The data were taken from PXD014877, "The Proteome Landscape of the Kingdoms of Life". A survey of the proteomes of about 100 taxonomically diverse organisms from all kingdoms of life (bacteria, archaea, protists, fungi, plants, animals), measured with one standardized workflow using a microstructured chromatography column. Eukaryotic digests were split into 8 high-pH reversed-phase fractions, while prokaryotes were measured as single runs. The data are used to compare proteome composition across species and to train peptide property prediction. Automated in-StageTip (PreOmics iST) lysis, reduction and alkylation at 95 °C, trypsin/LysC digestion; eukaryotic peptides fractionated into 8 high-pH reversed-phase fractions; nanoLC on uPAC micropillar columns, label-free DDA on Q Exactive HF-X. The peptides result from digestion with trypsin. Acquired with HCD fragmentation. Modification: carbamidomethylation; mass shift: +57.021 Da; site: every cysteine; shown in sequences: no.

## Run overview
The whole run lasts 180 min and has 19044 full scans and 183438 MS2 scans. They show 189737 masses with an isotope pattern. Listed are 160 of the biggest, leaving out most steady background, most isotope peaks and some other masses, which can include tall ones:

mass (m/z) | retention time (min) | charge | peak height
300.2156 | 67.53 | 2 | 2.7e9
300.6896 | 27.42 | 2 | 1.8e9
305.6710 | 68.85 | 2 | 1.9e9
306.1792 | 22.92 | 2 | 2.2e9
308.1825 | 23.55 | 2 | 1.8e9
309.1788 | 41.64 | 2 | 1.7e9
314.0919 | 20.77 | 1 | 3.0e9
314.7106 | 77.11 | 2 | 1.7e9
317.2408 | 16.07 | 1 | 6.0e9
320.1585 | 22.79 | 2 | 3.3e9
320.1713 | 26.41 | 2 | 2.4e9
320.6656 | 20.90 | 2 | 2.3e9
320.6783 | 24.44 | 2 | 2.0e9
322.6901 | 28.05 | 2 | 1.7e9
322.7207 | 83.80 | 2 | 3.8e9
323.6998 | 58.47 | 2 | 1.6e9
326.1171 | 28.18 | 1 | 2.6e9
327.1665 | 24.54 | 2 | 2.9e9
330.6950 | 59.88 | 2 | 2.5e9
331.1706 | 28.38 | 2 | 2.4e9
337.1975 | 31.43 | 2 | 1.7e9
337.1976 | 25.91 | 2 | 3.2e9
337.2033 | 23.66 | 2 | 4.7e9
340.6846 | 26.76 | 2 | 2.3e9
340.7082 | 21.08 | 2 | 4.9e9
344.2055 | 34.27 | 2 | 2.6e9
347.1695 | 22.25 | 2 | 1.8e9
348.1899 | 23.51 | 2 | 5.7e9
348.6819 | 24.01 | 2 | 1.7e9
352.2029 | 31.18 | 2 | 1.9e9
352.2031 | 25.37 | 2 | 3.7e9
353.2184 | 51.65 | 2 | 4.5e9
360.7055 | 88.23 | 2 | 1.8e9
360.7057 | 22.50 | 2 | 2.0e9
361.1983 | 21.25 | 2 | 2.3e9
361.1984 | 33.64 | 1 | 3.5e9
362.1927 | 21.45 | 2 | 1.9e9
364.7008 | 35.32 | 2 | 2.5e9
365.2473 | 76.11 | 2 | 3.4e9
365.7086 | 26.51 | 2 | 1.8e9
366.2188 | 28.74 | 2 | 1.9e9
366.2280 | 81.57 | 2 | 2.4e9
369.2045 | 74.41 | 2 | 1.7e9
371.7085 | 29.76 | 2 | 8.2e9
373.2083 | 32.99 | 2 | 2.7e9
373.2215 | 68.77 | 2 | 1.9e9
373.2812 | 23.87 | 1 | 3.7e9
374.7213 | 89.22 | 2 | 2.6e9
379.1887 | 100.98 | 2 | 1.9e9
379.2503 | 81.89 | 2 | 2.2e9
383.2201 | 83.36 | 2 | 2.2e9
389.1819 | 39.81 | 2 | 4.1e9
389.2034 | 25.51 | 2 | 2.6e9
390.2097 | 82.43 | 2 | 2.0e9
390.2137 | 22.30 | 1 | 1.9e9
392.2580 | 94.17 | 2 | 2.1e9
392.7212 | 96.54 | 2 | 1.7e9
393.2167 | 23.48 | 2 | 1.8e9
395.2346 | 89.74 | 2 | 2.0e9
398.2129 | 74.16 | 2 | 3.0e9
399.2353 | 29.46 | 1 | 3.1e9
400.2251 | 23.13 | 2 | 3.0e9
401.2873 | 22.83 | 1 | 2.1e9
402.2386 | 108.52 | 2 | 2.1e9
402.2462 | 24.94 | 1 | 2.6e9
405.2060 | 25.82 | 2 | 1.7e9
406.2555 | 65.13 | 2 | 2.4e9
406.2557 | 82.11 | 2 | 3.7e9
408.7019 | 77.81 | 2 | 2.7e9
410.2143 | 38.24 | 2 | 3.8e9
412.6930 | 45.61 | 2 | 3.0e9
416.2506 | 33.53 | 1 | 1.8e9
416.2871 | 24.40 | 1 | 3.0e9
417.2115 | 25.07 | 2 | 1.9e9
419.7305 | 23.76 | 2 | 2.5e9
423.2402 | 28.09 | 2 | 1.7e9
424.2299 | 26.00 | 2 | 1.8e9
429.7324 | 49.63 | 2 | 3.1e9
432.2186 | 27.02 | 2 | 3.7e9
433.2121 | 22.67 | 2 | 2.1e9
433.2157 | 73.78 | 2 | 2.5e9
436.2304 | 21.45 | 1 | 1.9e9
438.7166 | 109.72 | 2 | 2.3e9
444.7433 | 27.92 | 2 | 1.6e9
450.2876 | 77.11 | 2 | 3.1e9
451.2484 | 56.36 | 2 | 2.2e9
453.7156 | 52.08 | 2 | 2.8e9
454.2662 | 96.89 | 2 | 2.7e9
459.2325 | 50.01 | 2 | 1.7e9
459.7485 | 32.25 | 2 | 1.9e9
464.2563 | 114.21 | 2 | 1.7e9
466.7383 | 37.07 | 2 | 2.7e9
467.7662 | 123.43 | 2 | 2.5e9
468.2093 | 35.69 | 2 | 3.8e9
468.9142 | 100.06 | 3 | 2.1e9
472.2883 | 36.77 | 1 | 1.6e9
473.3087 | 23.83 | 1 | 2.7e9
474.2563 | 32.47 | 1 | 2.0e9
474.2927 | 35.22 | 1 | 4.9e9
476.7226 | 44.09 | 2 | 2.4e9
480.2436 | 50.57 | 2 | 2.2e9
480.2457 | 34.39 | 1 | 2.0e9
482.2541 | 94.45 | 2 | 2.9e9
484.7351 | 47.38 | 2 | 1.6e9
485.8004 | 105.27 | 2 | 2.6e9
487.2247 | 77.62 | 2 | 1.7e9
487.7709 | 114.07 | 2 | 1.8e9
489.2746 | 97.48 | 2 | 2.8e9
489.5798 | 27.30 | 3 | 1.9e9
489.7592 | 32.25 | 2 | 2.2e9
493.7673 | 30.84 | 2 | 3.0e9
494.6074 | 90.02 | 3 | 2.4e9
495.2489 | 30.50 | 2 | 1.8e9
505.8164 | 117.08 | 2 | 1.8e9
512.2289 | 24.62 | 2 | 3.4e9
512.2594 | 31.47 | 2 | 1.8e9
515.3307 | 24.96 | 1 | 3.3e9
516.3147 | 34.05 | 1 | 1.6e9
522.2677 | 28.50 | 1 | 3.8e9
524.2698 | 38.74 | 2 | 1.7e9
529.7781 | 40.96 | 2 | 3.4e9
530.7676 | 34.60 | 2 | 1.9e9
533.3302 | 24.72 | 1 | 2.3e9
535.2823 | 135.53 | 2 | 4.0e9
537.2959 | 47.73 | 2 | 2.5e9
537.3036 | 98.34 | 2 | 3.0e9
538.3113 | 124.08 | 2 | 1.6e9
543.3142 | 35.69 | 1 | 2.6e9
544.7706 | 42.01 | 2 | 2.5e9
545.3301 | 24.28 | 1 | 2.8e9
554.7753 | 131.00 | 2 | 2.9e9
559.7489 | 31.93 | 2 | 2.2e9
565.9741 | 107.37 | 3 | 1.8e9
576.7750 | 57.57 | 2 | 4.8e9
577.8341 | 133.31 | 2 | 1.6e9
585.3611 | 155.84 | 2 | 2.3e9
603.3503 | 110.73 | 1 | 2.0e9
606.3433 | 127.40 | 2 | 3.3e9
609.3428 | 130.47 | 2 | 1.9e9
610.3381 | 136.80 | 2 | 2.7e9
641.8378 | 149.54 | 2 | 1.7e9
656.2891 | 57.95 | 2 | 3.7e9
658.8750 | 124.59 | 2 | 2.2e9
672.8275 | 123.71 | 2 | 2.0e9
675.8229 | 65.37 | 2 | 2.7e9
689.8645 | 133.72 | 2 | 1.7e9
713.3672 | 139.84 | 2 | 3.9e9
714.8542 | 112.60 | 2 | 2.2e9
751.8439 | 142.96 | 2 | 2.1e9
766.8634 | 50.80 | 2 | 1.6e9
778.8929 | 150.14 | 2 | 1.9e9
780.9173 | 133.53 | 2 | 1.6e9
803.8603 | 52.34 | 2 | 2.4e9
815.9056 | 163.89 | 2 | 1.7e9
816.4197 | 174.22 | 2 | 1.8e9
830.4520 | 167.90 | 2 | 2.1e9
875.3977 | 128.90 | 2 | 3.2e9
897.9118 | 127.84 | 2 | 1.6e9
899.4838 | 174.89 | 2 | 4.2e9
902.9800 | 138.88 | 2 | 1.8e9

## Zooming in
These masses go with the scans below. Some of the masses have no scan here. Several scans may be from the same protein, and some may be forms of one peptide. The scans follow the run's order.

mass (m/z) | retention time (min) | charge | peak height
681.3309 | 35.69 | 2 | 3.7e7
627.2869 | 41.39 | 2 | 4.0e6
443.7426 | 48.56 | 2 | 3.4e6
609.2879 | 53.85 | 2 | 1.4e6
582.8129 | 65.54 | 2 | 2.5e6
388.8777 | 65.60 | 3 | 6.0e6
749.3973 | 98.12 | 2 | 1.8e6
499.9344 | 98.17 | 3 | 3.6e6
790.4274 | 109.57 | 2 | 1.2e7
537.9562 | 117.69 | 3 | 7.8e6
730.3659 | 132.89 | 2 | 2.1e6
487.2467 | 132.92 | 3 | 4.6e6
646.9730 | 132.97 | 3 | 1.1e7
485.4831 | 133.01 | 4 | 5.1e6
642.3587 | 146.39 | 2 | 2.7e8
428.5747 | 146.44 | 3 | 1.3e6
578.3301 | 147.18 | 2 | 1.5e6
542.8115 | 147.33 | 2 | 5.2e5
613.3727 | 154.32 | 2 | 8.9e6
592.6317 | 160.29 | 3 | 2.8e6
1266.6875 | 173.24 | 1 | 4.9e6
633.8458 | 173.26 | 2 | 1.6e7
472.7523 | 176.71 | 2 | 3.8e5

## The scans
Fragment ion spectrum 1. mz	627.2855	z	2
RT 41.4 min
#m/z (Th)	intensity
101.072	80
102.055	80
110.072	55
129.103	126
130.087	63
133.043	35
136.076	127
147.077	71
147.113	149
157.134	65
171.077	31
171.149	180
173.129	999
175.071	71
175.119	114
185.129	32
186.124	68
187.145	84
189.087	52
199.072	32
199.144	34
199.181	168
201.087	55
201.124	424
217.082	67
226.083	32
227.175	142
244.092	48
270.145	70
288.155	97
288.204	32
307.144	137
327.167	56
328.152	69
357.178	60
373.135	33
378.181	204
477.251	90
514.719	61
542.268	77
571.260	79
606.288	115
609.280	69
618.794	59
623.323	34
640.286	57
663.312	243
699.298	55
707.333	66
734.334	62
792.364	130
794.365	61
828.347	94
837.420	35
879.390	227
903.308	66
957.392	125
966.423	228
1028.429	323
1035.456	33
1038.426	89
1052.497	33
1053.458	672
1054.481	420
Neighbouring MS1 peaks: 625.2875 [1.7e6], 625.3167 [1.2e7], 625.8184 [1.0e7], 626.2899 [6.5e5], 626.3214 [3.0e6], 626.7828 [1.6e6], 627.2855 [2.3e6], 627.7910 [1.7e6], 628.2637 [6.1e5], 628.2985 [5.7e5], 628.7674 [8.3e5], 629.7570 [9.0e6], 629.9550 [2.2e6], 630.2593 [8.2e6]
Ion assignments:
y(1) +K: 147.113
y(2) +C: 307.144
y(3) +A: 378.181
y(4) +V: 477.251
y(5) +E: 606.288
y(6) +G: 663.312
y(7) +E: 792.364
y(8) +S: 879.390
y(9) +S: 966.423
y(10) +S: 1053.458
b(2) +SL: 201.124
b(3) +S: 288.155
y(1)-H2O: 129.103
y(1)-NH3: 130.087
b(3)-H2O: 270.145
b(4)-H2O: 357.178
a(2): 173.129
internal SS-CO: 147.077
internal SS: 175.071
internal SE-CO: 189.087
internal SE-H2O: 199.072
internal SE: 217.082
imm E: 102.055
imm C(cam): 133.043
Peptide call: SLSSSEGEVACK
Confidence: 99%

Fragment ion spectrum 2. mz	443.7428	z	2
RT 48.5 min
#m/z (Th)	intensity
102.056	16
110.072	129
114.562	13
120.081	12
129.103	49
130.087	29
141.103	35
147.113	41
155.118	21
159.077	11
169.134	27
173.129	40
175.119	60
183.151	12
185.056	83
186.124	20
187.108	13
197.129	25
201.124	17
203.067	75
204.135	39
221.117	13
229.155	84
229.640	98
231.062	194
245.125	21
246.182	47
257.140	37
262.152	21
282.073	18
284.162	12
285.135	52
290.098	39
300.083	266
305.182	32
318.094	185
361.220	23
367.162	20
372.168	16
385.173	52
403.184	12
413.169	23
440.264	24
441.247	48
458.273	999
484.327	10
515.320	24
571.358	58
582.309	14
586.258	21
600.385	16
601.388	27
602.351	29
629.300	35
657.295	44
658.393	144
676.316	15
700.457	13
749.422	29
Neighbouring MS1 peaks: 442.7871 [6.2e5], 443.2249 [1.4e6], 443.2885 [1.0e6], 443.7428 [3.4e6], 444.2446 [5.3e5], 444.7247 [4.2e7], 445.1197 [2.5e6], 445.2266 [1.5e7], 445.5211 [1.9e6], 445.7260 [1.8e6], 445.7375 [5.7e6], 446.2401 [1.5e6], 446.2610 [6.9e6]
Ion assignments:
y(1) +K: 147.113
y(2) +G: 204.135
y(3) +T: 305.182
y(5) +PL: 515.320
y(6) +S: 602.351
y(7) +F: 749.422
b(2) +HF: 285.135
b(3) +S: 372.168
b(5) +PL: 582.309
y(1)-H2O: 129.103
y(1)-NH3: 130.087
y(2)-H2O: 186.124
y(2)-NH3: 187.108
y(4)-NH3++: 201.124
a(2): 257.140
imm H: 110.072
imm F: 120.081
Peptide call: HFSPLTGK
Confidence: 90%
Probable co-eluting peptide: DDSIPVSR [z=2] - y(1) 175.119, b(2) 231.062, y(2) 262.152, b(3) 318.094, y(3) 361.220, y(4) 458.273, y(5) 571.358, y(6) 658.393

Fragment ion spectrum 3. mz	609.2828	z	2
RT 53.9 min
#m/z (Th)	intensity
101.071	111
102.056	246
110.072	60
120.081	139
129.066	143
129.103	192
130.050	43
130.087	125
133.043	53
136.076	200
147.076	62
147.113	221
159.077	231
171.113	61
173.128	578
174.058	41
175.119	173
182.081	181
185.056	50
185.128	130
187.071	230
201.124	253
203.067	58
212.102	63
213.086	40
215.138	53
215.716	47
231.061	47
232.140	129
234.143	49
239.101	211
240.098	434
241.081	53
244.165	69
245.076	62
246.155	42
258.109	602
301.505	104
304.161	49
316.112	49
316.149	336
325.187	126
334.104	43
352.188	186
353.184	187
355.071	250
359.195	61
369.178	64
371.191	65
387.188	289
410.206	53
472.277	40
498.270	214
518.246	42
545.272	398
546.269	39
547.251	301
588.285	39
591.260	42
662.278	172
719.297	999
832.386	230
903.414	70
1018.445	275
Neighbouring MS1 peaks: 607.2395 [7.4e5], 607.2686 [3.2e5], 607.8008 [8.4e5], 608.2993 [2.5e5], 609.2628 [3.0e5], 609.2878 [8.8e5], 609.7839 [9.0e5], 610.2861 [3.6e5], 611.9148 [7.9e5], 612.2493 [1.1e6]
Ion assignments: no ion series assigned
Peptide call: unidentified

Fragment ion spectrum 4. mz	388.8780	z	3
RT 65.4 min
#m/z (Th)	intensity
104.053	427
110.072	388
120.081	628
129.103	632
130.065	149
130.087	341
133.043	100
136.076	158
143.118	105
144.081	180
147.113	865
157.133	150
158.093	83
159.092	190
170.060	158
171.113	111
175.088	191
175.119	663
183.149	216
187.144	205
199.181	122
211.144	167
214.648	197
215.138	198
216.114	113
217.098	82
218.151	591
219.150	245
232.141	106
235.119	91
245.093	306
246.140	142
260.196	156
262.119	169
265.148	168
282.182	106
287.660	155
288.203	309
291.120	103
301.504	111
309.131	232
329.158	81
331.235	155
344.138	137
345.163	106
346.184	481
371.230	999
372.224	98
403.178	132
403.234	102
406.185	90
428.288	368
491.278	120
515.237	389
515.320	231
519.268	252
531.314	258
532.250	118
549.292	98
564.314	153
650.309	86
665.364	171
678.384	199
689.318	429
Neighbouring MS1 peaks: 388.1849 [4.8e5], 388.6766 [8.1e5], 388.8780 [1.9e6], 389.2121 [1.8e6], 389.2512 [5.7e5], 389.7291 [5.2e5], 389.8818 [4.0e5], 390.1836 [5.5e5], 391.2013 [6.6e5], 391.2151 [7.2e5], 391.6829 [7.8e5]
Ion assignments:
y(1) +K: 147.113
y(2) +A: 218.151
y(3) +L: 331.235
y(4) +P: 428.288
y(4)++: 214.648
y(5) +S: 515.320
b(3) +GNH: 309.131
b(4) +P: 406.185
b(5) +I: 519.268
b(6) +M: 650.309
y(1)-H2O: 129.103
y(1)-NH3: 130.087
b(3)-H2O: 291.120
internal PLA: 282.182
imm M: 104.053
imm H: 110.072
Peptide call: GNHPIMSPLAK
Confidence: 99%

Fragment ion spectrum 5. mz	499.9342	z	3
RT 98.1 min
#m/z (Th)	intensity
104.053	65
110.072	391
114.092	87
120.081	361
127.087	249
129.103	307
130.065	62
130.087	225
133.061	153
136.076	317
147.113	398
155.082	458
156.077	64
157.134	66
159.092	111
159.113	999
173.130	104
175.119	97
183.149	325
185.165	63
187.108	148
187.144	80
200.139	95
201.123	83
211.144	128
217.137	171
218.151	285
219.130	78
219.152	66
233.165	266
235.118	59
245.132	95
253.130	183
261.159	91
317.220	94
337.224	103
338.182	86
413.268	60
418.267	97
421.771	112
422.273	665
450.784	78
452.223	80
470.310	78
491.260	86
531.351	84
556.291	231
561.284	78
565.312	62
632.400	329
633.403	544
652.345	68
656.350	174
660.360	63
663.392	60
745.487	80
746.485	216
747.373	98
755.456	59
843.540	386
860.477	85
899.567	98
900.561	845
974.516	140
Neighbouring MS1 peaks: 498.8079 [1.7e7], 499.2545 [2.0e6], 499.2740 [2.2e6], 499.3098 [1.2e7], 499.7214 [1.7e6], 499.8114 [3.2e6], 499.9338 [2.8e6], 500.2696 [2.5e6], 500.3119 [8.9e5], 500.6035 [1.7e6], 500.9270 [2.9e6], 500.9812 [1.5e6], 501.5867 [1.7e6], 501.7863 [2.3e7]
Ion assignments:
y(1) +K: 147.113
y(2) +A: 218.151
y(3) +V: 317.220
y(3)++: 159.113
y(5) +DE: 561.284
y(6) +V: 660.360
y(8) +LS: 860.477
y(9) +N: 974.516
y(10)++ +H: 556.291
y(12)++ +SL: 656.350
b(2) +SV: 187.108
y(1)-H2O: 129.103
y(1)-NH3: 130.087
y(2)-H2O: 200.139
y(2)-NH3: 201.123
internal SLH: 338.182
internal SLHN: 452.223
imm H: 110.072
Peptide call: SVSLHNLSVDEVAK
Confidence: 99%

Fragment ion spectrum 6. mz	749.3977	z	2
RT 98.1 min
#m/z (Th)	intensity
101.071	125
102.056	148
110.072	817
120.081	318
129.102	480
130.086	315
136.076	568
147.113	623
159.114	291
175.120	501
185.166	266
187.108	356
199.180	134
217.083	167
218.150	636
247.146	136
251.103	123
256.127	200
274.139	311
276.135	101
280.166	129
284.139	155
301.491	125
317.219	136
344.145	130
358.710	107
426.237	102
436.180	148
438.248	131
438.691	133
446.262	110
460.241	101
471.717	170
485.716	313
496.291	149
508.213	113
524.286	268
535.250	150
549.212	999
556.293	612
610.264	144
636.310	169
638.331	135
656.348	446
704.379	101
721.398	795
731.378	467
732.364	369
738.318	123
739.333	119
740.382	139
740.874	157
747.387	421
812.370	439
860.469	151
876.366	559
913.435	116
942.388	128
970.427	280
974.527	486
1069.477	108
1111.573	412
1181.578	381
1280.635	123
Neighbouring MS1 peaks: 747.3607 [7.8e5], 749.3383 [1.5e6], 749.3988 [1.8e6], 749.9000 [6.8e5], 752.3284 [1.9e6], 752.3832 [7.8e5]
Same neutral mass as scan 5, at another charge and at about the same time. Shared peaks include scan 5's b(2), y(1), y(2), y(3), y(8), y(9), y(10)++ and y(12)++.
Ion assignments:
y(1) +K: 147.113
y(2) +A: 218.150
y(3) +V: 317.219
y(4) +E: 446.262
y(7) +SVD: 747.387
y(8) +L: 860.469
y(9) +N: 974.527
y(10) +H: 1111.573
y(10)++: 556.293
y(12)++ +SL: 656.348
b(2) +SV: 187.108
b(3) +S: 274.139
b(5) +LH: 524.286
b(6) +N: 638.331
b(11): 1181.578
b(12) +V: 1280.635
y(1)-H2O: 129.102
y(1)-NH3: 130.086
b(3)-H2O: 256.127
a(2): 159.114
a(5): 496.291
prec-H2O++: 740.382
prec-NH3++: 740.874
internal VDE: 344.145
imm E: 102.056
imm H: 110.072
Peptide call: SVSLHNLSVDEVAK
Confidence: 99%

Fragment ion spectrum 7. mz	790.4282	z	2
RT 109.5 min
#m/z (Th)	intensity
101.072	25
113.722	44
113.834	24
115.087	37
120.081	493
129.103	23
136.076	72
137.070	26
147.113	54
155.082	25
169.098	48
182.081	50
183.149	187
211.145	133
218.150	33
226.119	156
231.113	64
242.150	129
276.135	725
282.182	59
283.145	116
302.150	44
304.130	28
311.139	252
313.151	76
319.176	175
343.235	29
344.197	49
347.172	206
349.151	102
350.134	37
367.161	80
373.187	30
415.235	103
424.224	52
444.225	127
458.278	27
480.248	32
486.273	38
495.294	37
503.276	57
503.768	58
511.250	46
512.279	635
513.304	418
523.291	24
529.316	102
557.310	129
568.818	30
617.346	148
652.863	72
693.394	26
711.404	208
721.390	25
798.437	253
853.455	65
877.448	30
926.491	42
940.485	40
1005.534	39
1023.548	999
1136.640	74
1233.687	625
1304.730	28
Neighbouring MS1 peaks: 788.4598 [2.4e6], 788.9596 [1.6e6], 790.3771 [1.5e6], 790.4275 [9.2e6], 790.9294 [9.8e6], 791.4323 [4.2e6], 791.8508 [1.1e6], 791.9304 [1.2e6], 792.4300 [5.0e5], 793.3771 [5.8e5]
Ion assignments:
y(1) +K: 147.113
y(2) +A: 218.150
y(5) +PPT: 513.304
y(7) +PT: 711.404
y(8) +S: 798.437
y(9) +Q: 926.491
y(10) +P: 1023.548
y(10)++: 512.279
y(11) +L: 1136.640
y(11)++: 568.818
y(12) +P: 1233.687
y(12)++: 617.346
y(13) +A: 1304.730
y(13)++: 652.863
b(3) +AGF: 276.135
b(4) +A: 347.172
b(5) +P: 444.225
b(6) +L: 557.310
y(1)-H2O: 129.103
y(5)-H2O: 495.294
y(7)-H2O: 693.394
y(10)-H2O: 1005.534
y(10)-H2O++: 503.276
y(10)-NH3++: 503.768
a(2): 101.072
a(4): 319.176
a(6): 529.316
internal AP: 169.098
internal PL-CO: 183.149
internal PL: 211.145
internal PQ: 226.119
internal APL: 282.182
internal PQS: 313.151
internal GFAP: 373.187
internal PQSPT: 511.250
internal PLPQS: 523.291
imm F: 120.081
Peptide call: AGFAPLPQSPTPPTAK
Confidence: 99%

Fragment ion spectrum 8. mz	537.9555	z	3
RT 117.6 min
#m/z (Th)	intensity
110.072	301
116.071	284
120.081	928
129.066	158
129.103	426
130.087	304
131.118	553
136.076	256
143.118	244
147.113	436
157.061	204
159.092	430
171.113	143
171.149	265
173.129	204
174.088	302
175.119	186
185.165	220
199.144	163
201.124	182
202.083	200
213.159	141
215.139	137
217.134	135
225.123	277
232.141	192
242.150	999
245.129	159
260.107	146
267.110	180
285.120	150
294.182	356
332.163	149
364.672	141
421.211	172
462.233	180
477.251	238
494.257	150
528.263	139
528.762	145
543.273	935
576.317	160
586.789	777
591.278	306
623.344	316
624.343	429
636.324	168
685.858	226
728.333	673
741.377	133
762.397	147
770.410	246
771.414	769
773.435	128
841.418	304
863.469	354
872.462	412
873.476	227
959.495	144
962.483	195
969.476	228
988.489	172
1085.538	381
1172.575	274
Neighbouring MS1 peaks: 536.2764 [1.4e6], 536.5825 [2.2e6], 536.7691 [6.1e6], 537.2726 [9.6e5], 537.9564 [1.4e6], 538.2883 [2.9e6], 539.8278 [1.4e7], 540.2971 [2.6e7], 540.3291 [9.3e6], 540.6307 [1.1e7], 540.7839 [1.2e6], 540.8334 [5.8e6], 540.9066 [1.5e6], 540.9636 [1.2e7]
Ion assignments:
y(1) +R: 175.119
y(2) +G: 232.141
y(4) +TE: 462.233
y(5) +E: 591.278
y(6) +H: 728.333
y(6)++: 364.672
y(7) +L: 841.418
y(7)++: 421.211
y(8) +F: 988.489
y(9) +P: 1085.538
y(9)++: 543.273
y(10) +S: 1172.575
y(10)++: 586.789
y(11)++ +V: 636.324
y(12)++ +V: 685.858
b(2) +LQ: 242.150
y(13)-NH3++: 741.377
b(2)-NH3: 225.123
internal VV-CO: 171.149
internal VV: 199.144
internal PF-CO: 217.134
internal PF: 245.129
internal HE: 267.110
internal SPF: 332.163
imm H: 110.072
imm F: 120.081
Peptide call: LQVVSPFLHETEGR
Confidence: 99%

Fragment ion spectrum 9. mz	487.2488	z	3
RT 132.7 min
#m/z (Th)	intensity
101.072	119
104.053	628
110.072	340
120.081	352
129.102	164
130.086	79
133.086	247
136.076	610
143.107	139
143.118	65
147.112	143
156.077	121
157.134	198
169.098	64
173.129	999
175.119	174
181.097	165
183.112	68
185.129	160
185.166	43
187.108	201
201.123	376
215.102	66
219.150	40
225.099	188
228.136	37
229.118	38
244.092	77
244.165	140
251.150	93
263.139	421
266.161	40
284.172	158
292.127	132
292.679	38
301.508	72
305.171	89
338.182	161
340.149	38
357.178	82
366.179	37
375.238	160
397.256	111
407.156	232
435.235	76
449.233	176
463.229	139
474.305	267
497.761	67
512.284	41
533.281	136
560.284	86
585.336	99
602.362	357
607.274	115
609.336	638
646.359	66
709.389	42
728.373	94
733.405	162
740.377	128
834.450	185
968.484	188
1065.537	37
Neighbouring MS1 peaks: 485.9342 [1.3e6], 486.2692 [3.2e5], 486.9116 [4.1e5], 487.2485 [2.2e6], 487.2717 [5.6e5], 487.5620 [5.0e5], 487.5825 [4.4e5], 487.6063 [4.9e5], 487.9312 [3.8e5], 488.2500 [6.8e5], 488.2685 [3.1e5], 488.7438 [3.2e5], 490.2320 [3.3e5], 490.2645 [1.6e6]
Ion assignments:
y(1) +K: 147.112
y(2) +H: 284.172
y(3) +L: 397.256
y(4) +D: 512.284
y(5) +P: 609.336
y(5)++: 305.171
y(6) +M: 740.377
y(8) +DL: 968.484
b(2) +SL: 201.123
b(5) +YQD: 607.274
y(1)-H2O: 129.102
y(1)-NH3: 130.086
y(2)-H2O: 266.161
b(2)-H2O: 183.112
a(2): 173.129
internal DL: 229.118
internal QD: 244.092
internal LH: 251.150
internal YQ: 292.127
internal QDL: 357.178
internal DLH: 366.179
internal YQD: 407.156
internal PDLH: 463.229
imm Q: 101.072
imm M: 104.053
imm H: 110.072
imm Y: 136.076
Peptide call: SLYQDLMPDLHK
Confidence: 99%

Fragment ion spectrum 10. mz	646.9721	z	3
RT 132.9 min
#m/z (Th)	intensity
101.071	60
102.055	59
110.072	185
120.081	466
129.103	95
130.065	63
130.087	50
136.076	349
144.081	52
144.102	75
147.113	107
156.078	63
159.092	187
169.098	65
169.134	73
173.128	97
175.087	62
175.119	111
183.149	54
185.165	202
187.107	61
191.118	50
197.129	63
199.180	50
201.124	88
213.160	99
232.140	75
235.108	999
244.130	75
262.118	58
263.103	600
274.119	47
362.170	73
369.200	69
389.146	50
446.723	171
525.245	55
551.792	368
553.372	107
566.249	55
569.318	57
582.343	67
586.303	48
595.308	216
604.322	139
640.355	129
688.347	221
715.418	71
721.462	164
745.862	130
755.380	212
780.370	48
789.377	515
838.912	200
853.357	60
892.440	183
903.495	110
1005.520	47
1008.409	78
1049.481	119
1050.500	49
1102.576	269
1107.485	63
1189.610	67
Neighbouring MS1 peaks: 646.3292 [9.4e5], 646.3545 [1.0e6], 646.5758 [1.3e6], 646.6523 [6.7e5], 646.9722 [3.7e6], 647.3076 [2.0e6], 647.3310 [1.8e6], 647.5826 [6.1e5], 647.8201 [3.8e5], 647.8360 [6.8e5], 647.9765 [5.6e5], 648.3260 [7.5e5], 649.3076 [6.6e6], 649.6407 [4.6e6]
Ion assignments:
y(1) +R: 175.119
y(2) +G: 232.140
y(3) +H: 369.200
y(5) +SI: 569.318
y(6) +A: 640.355
y(7) +D: 755.380
y(8) +H: 892.440
y(8)++: 446.723
y(9) +L: 1005.520
y(10) +P: 1102.576
y(10)++: 551.792
y(11) +S: 1189.610
y(11)++: 595.308
y(12)++ +W: 688.347
y(13)++ +D: 745.862
y(14)++ +S: 789.377
y(15)++ +V: 838.912
b(2) +DF: 263.103
b(3) +V: 362.170
y(11)-H2O++: 586.303
y(14)-H2O++: 780.370
a(2): 235.108
internal VS-H2O: 169.098
internal SI-CO: 173.128
internal VS: 187.107
internal SI: 201.124
internal WS: 274.119
internal SDW: 389.146
imm H: 110.072
imm F: 120.081
imm W: 159.092
Peptide call: DFVSDWSPLHDASIHGR
Confidence: 99%

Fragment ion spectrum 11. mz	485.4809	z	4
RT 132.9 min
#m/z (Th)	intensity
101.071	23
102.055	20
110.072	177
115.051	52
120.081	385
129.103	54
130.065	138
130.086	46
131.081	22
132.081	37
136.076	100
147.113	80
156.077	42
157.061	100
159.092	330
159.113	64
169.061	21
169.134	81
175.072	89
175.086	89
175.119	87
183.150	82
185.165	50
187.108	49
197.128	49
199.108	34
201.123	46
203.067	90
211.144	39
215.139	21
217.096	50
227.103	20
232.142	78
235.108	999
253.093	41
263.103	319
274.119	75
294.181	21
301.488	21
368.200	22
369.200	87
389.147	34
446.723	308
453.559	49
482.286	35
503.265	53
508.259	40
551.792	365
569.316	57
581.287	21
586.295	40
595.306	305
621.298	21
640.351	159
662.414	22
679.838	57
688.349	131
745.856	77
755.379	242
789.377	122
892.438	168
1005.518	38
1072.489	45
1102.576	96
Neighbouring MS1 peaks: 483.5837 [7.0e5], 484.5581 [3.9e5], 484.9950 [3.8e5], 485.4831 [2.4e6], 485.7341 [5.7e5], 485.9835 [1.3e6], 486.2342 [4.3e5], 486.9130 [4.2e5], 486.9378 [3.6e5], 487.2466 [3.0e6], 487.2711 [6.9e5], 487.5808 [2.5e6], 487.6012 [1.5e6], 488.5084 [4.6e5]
The same neutral mass as scan 10, at another charge and at about the same time. Shared peaks include that scan's y(8)++, y(9), y(10), y(10)++, y(11)++, y(12)++, y(13)++ and y(14)++.
Ion assignments:
y(1) +R: 175.119
y(2) +G: 232.142
y(3) +H: 369.200
y(4) +I: 482.286
y(5) +S: 569.316
y(6) +A: 640.351
y(7) +D: 755.379
y(8) +H: 892.438
y(8)++: 446.723
y(9) +L: 1005.518
y(9)++: 503.265
y(10) +P: 1102.576
y(10)++: 551.792
y(10)+++: 368.200
y(11)++ +S: 595.306
y(12)++ +W: 688.349
y(13)++ +D: 745.856
y(14)++ +S: 789.377
b(2) +DF: 263.103
y(12)-NH3++: 679.838
a(2): 235.108
internal VS-CO: 159.113
internal SD-CO: 175.072
internal PL-CO: 183.150
internal VS: 187.108
internal SI: 201.123
internal SD: 203.067
internal PL: 211.144
internal HD: 253.093
internal WS: 274.119
internal SDW: 389.147
internal PLHDAS: 621.298
imm H: 110.072
imm F: 120.081
imm W: 159.092
Peptide call: DFVSDWSPLHDASIHGR
Confidence: 99%

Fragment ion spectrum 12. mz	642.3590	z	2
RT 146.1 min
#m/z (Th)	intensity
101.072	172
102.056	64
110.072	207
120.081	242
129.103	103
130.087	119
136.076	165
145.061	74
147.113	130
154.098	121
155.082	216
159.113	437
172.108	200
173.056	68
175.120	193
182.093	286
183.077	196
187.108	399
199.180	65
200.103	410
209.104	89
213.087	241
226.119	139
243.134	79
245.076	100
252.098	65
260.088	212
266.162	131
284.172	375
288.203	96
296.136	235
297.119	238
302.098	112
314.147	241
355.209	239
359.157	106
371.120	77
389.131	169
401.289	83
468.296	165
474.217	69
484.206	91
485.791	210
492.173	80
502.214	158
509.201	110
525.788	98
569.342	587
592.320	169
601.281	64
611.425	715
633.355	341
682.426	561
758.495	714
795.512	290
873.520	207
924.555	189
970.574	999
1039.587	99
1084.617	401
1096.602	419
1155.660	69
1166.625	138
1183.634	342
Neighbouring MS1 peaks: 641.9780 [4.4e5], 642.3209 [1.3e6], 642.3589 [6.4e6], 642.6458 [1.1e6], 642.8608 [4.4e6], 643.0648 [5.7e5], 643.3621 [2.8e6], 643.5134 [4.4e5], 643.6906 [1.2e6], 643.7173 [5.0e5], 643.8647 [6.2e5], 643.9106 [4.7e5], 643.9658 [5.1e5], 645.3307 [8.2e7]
Ion assignments:
y(1) +R: 175.120
y(2) +I: 288.203
y(3) +L: 401.289
y(5) +PI: 611.425
y(6) +F: 758.495
y(7) +D: 873.520
y(8) +P: 970.574
y(8)++: 485.791
y(9) +N: 1084.617
y(10) +A: 1155.660
b(2) +QA: 200.103
b(3) +N: 314.147
b(2)-H2O: 182.093
b(2)-NH3: 183.077
b(3)-H2O: 296.136
b(3)-NH3: 297.119
b(5)-NH3: 509.201
a(1): 101.072
a(2): 172.108
prec-H2O++: 633.355
internal PD: 213.087
imm F: 120.081
Peptide call: QANPDFPILIR
Confidence: 99%

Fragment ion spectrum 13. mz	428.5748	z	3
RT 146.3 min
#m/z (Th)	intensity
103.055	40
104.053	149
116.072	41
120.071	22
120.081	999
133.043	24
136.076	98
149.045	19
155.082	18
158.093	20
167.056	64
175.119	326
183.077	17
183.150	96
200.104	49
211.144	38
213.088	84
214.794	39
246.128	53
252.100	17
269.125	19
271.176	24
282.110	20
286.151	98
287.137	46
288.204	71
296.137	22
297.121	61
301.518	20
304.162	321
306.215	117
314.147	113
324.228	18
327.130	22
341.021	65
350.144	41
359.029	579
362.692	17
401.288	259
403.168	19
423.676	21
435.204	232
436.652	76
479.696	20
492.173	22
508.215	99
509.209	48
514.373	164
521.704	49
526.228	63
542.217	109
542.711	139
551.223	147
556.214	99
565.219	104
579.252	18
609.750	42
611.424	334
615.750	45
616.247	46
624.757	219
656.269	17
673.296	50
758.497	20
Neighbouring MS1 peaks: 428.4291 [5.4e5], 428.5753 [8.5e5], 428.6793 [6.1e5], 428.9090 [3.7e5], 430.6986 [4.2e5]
Same neutral mass as scan 12, at another charge and at about the same time. Shared peaks include scan 12's b(2), b(3), y(1), y(2), y(3), y(5) and y(6).
Ion assignments:
y(1) +R: 175.119
y(2) +I: 288.204
y(3) +L: 401.288
y(4) +I: 514.373
y(5) +P: 611.424
y(5)++: 306.215
y(6) +F: 758.497
b(2) +QA: 200.104
b(3) +N: 314.147
b(5) +PD: 526.228
b(6) +F: 673.296
y(1)-NH3: 158.093
y(2)-NH3: 271.176
b(2)-NH3: 183.077
b(3)-H2O: 296.137
b(3)-NH3: 297.121
b(5)-H2O: 508.215
b(6)-NH3: 656.269
a(3): 286.151
internal PI-CO: 183.150
internal PI: 211.144
internal PD: 213.088
internal PIL: 324.228
internal NPD: 327.130
imm F: 120.081
Peptide call: QANPDFPILIR
Confidence: 99%

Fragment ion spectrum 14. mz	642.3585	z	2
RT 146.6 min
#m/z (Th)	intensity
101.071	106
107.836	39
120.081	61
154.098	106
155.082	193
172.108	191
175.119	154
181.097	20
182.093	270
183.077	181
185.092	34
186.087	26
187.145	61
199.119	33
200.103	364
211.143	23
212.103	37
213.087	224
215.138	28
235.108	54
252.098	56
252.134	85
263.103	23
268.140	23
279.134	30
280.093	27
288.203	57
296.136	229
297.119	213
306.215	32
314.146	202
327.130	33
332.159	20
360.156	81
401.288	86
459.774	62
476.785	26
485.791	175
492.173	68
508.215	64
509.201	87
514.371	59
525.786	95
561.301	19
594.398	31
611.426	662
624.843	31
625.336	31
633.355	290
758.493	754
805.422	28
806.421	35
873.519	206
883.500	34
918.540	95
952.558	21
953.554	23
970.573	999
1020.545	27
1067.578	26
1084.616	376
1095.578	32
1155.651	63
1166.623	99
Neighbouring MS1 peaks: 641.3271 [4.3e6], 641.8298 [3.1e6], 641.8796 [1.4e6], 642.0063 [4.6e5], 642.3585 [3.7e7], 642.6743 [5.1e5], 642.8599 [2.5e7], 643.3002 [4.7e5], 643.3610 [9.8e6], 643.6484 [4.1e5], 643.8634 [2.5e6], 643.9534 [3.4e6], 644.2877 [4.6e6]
The same neutral mass as scan 13, at another charge and at about the same time. Recurring here: that scan's b(3), y(1), y(2), y(3), y(4), y(5), y(5)++ and y(6).
Ion assignments:
y(1) +R: 175.119
y(2) +I: 288.203
y(3) +L: 401.288
y(4) +I: 514.371
y(5) +P: 611.426
y(5)++: 306.215
y(6) +F: 758.493
y(7) +D: 873.519
y(8) +P: 970.573
y(8)++: 485.791
y(9) +N: 1084.616
y(10) +A: 1155.651
b(2) +QA: 200.103
b(3) +N: 314.146
y(5)-NH3: 594.398
y(8)-H2O: 952.558
y(8)-NH3: 953.554
y(8)-H2O++: 476.785
b(2)-H2O: 182.093
b(2)-NH3: 183.077
b(3)-H2O: 296.136
b(3)-NH3: 297.119
b(5)-H2O: 508.215
b(5)-NH3: 509.201
a(1): 101.071
a(2): 172.108
prec-H2O++: 633.355
internal PD-CO: 185.092
internal AN: 186.087
internal PI: 211.143
internal NP: 212.103
internal PD: 213.087
internal DF-CO: 235.108
internal DF: 263.103
internal NPD: 327.130
internal PDF: 360.156
imm F: 120.081
Peptide call: QANPDFPILIR
Confidence: 99%

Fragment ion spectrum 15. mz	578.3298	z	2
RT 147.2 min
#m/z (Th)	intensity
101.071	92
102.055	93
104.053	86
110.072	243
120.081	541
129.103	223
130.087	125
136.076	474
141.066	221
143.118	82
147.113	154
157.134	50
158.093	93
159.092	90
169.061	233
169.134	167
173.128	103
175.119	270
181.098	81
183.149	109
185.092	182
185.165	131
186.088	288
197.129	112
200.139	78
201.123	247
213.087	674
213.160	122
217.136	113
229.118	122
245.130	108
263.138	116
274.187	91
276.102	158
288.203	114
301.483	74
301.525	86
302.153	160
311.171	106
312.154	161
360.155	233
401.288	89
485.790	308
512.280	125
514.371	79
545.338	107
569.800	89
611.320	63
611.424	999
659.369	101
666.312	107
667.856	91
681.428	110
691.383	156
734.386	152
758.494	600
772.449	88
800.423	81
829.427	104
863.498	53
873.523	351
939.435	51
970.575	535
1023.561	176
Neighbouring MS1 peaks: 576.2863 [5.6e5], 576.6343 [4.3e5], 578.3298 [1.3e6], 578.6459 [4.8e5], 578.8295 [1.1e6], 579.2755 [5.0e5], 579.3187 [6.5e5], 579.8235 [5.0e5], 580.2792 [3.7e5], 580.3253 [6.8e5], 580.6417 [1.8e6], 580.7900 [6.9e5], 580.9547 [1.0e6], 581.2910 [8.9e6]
Compared with scan 14, this peptide measures about 128.06 Da lighter. The peaks in common include that scan's y(2), y(3), y(4), y(5), y(6), y(7), y(8) and y(8)++. Shifted by that mass: that scan's b(3) to 186.088 (b(2) here).
Ion assignments:
y(1) +R: 175.119
y(2) +I: 288.203
y(3) +L: 401.288
y(4) +I: 514.371
y(5) +P: 611.424
y(6) +F: 758.494
y(7) +D: 873.523
y(8) +P: 970.575
y(8)++: 485.790
b(2) +AN: 186.088
b(2)-NH3: 169.061
a(2): 158.093
internal PDF: 360.155
imm F: 120.081
Peptide call: ANPDFPILIR
Confidence: 99%

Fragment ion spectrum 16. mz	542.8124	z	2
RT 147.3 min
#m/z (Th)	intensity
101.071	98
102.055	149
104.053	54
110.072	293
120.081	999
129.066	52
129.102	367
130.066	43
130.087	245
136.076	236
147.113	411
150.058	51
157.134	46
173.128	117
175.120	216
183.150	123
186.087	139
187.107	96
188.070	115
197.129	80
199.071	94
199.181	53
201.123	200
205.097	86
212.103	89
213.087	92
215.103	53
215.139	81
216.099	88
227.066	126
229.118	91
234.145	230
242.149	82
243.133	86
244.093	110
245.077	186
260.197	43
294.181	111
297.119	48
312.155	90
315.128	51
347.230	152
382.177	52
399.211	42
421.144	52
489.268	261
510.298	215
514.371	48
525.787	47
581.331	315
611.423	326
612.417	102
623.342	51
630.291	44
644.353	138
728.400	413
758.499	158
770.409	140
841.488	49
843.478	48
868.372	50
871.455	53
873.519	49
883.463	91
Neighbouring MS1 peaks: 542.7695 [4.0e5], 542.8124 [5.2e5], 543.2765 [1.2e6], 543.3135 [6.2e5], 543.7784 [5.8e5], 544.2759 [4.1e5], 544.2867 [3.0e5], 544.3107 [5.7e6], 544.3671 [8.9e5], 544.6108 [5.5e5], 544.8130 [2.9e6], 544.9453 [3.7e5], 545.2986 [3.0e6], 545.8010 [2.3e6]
Compared with scan 15, this peptide measures about 71.03 Da lighter. The peaks in common include that scan's y(1), y(4), y(5), y(6) and y(7).
Ion assignments:
y(1) +R: 175.120
y(4) +ILI: 514.371
y(5) +P: 611.423
y(6) +F: 758.499
y(7) +D: 873.519
b(2) +NP: 212.103
imm F: 120.081
Peptide call: NPDFPILIR
Confidence: 80%

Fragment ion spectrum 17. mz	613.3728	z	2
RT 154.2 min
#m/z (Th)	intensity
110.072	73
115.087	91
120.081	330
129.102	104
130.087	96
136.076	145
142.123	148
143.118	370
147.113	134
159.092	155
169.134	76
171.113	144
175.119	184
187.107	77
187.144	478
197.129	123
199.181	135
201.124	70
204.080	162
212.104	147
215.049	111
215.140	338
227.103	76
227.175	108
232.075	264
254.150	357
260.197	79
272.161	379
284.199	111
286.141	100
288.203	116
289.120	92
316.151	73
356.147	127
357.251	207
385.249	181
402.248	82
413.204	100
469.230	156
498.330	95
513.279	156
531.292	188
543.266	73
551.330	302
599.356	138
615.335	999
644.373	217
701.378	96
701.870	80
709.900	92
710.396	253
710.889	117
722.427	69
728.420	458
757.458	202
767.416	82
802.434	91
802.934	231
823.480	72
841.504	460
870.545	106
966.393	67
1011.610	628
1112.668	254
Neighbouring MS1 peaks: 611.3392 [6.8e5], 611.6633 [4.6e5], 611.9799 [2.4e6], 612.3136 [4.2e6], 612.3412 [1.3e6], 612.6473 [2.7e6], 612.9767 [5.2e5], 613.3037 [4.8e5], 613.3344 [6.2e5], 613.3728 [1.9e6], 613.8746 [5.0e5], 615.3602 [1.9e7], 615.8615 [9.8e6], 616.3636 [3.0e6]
Ion assignments:
y(1) +K: 147.113
y(2) +L: 260.197
y(5) +PEE: 615.335
y(6) +L: 728.420
y(7) +L: 841.504
y(9) +GL: 1011.610
y(10) +T: 1112.668
b(2) +IT: 215.140
b(3) +G: 272.161
b(4) +L: 385.249
b(5) +L: 498.330
y(1)-H2O: 129.102
y(1)-NH3: 130.087
b(2)-H2O: 197.129
b(3)-H2O: 254.150
a(2): 187.144
a(4): 357.251
internal GL-CO: 143.118
internal GL: 171.113
internal LL-CO: 199.181
internal PE: 227.103
internal LL: 227.175
internal GLL: 284.199
internal PEE: 356.147
internal LPEE: 469.230
Peptide call: ITGLLLPEELK
Confidence: 99%

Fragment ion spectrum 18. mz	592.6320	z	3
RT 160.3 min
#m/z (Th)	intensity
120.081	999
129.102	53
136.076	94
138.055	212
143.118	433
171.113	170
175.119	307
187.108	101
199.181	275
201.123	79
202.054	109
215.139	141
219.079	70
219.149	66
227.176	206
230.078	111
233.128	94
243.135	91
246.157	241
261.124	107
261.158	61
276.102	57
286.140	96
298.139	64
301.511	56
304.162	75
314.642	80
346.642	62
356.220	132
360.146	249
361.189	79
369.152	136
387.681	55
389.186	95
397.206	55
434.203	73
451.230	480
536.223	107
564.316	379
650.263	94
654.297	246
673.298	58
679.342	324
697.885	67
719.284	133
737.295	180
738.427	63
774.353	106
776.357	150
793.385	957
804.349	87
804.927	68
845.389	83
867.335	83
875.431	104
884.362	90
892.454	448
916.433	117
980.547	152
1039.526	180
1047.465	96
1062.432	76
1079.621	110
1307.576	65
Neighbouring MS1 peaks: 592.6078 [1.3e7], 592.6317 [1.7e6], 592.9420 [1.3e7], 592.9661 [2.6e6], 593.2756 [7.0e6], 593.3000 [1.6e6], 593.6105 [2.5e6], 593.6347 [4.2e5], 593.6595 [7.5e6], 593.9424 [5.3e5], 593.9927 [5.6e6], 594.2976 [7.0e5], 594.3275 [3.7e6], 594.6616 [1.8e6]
Ion assignments:
y(1) +R: 175.119
y(2) +A: 246.157
y(3) +D: 361.189
y(6) +HEF: 774.353
y(6)++: 387.681
y(7) +A: 845.389
y(8) +A: 916.433
y(9) +M: 1047.465
y(11) +PY: 1307.576
y(11)++: 654.297
b(2) +LL: 227.176
b(3) +E: 356.220
a(2): 199.181
imm F: 120.081
imm Y: 136.076
Peptide call: LLEIPYMAAHEFDAR
Confidence: 99%

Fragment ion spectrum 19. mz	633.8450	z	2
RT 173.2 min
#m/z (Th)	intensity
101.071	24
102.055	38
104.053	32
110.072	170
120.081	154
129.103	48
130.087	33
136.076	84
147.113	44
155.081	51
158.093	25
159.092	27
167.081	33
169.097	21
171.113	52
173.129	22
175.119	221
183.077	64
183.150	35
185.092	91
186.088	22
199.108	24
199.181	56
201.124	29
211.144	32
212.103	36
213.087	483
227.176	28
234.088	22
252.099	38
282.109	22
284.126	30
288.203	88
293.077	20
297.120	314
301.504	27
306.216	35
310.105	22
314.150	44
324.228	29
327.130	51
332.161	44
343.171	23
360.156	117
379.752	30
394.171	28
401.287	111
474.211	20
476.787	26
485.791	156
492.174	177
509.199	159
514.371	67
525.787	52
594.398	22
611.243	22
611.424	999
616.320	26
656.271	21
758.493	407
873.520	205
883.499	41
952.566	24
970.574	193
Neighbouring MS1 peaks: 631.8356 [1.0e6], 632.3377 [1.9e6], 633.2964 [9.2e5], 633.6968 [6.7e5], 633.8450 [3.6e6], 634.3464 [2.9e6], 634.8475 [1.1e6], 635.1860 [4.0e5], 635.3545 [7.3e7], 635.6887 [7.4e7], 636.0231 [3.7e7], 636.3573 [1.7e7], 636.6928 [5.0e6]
Against scan 14, the neutral mass is about 17.03 Da lighter. Shared peaks include that scan's y(3), y(4), y(5), y(5)++, y(6), y(7), y(8) and y(8)++. Shifted by that mass: scan 14's b(2) to 183.077, b(3) to 297.120.
Ion assignments:
y(1) +R: 175.119
y(2) +I: 288.203
y(3) +L: 401.287
y(4) +I: 514.371
y(5) +P: 611.424
y(5)++: 306.216
y(6) +F: 758.493
y(6)++: 379.752
y(7) +D: 873.520
y(8) +P: 970.574
y(8)++: 485.791
b(2) +(pyro)-QA: 183.077
b(3) +N: 297.120
b(4) +P: 394.171
b(5) +D: 509.199
b(6) +F: 656.271
y(1)-NH3: 158.093
y(5)-NH3: 594.398
y(8)-H2O: 952.566
y(8)-H2O++: 476.787
b(5)-NH3: 492.174
a(2): 155.081
internal PI-CO: 183.150
internal PD-CO: 185.092
internal AN: 186.088
internal IL-CO: 199.181
internal PI: 211.144
internal NP: 212.103
internal PD: 213.087
internal IL: 227.176
internal PIL: 324.228
internal NPD: 327.130
internal PDF: 360.156
imm Q: 101.071
imm F: 120.081
Peptide call: (pyro)-QANPDFPILIR
Confidence: 99%

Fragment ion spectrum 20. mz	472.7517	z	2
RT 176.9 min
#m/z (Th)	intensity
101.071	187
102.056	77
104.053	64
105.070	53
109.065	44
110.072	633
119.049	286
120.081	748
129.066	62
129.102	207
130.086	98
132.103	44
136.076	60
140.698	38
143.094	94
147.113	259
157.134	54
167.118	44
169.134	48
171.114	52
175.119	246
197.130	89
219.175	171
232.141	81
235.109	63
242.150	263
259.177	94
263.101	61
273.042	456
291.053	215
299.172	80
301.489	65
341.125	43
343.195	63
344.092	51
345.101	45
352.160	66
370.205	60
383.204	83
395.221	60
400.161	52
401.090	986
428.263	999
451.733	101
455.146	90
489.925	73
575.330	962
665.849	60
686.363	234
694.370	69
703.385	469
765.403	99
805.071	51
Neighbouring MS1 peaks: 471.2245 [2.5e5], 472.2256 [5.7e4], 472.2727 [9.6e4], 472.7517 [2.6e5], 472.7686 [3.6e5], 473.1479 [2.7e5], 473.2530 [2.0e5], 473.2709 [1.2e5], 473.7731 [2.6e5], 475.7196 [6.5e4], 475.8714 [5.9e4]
Ion assignments: no ion series assigned
Peptide call: no confident match

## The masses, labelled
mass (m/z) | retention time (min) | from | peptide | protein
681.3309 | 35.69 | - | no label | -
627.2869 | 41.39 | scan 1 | SLSSSEGEVACK | GARNL3
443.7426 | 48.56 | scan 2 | HFSPLTGK | FASTKD1
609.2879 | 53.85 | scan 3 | no label | -
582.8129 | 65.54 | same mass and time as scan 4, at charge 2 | GNHPIMSPLAK | ARID5A
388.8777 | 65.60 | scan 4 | GNHPIMSPLAK | ARID5A
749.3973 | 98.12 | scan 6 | SVSLHNLSVDEVAK | NDUFA2
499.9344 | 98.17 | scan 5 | SVSLHNLSVDEVAK | NDUFA2
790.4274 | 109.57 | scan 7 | AGFAPLPQSPTPPTAK | ARID5A
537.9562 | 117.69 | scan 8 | LQVVSPFLHETEGR | ARID5A
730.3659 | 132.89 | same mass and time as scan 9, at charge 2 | SLYQDLMPDLHK | GARNL3
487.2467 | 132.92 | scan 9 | SLYQDLMPDLHK | GARNL3
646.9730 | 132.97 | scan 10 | DFVSDWSPLHDASIHGR | ASB9
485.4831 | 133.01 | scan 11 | DFVSDWSPLHDASIHGR | ASB9
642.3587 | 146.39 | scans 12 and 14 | QANPDFPILIR | NDUFA2
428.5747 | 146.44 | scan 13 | QANPDFPILIR | NDUFA2
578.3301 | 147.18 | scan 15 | ANPDFPILIR | NDUFA2
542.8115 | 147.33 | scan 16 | NPDFPILIR (uncertain) | NDUFA2, if the peptide is right
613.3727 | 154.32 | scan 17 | ITGLLLPEELK | ASB9
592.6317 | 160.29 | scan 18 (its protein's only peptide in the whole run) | LLEIPYMAAHEFDAR | eif3c (rests on one peptide)
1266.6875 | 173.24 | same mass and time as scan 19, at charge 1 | (pyro)-QANPDFPILIR | NDUFA2
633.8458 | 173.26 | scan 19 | (pyro)-QANPDFPILIR | NDUFA2
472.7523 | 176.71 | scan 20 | no label | -

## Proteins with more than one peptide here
- Scans 1 and 9: 2 peptides of GTPase-activating Rap/Ran-GAP domain-like protein 3 (GARNL3, Q5ZJY3). These scans cover residues 400-411 and 828-839 of its 917 residues.
- Scans 4, 7 and 8: 3 peptides of AT-rich interaction domain 5A (ARID5A, A0A8V0Z7Z6). These scans cover residues 269-279, 450-465 and 479-492 of its 625 residues.
- Scans 5, 6, 12, 13, 14, 15 and 19: 3 peptides of NADH dehydrogenase [ubiquinone] 1 alpha subcomplex subunit 2 (NDUFA2, A0A8V0YC52). These scans cover residues 47-57 and 77-90 of its 165 residues. Scan 16 may belong here too.
- Scans 10, 11 and 17: 2 peptides of Ankyrin repeat and SOCS box containing 9 (ASB9, A0A8V0X2I0). These scans cover residues 32-48 and 278-288 of its 294 residues.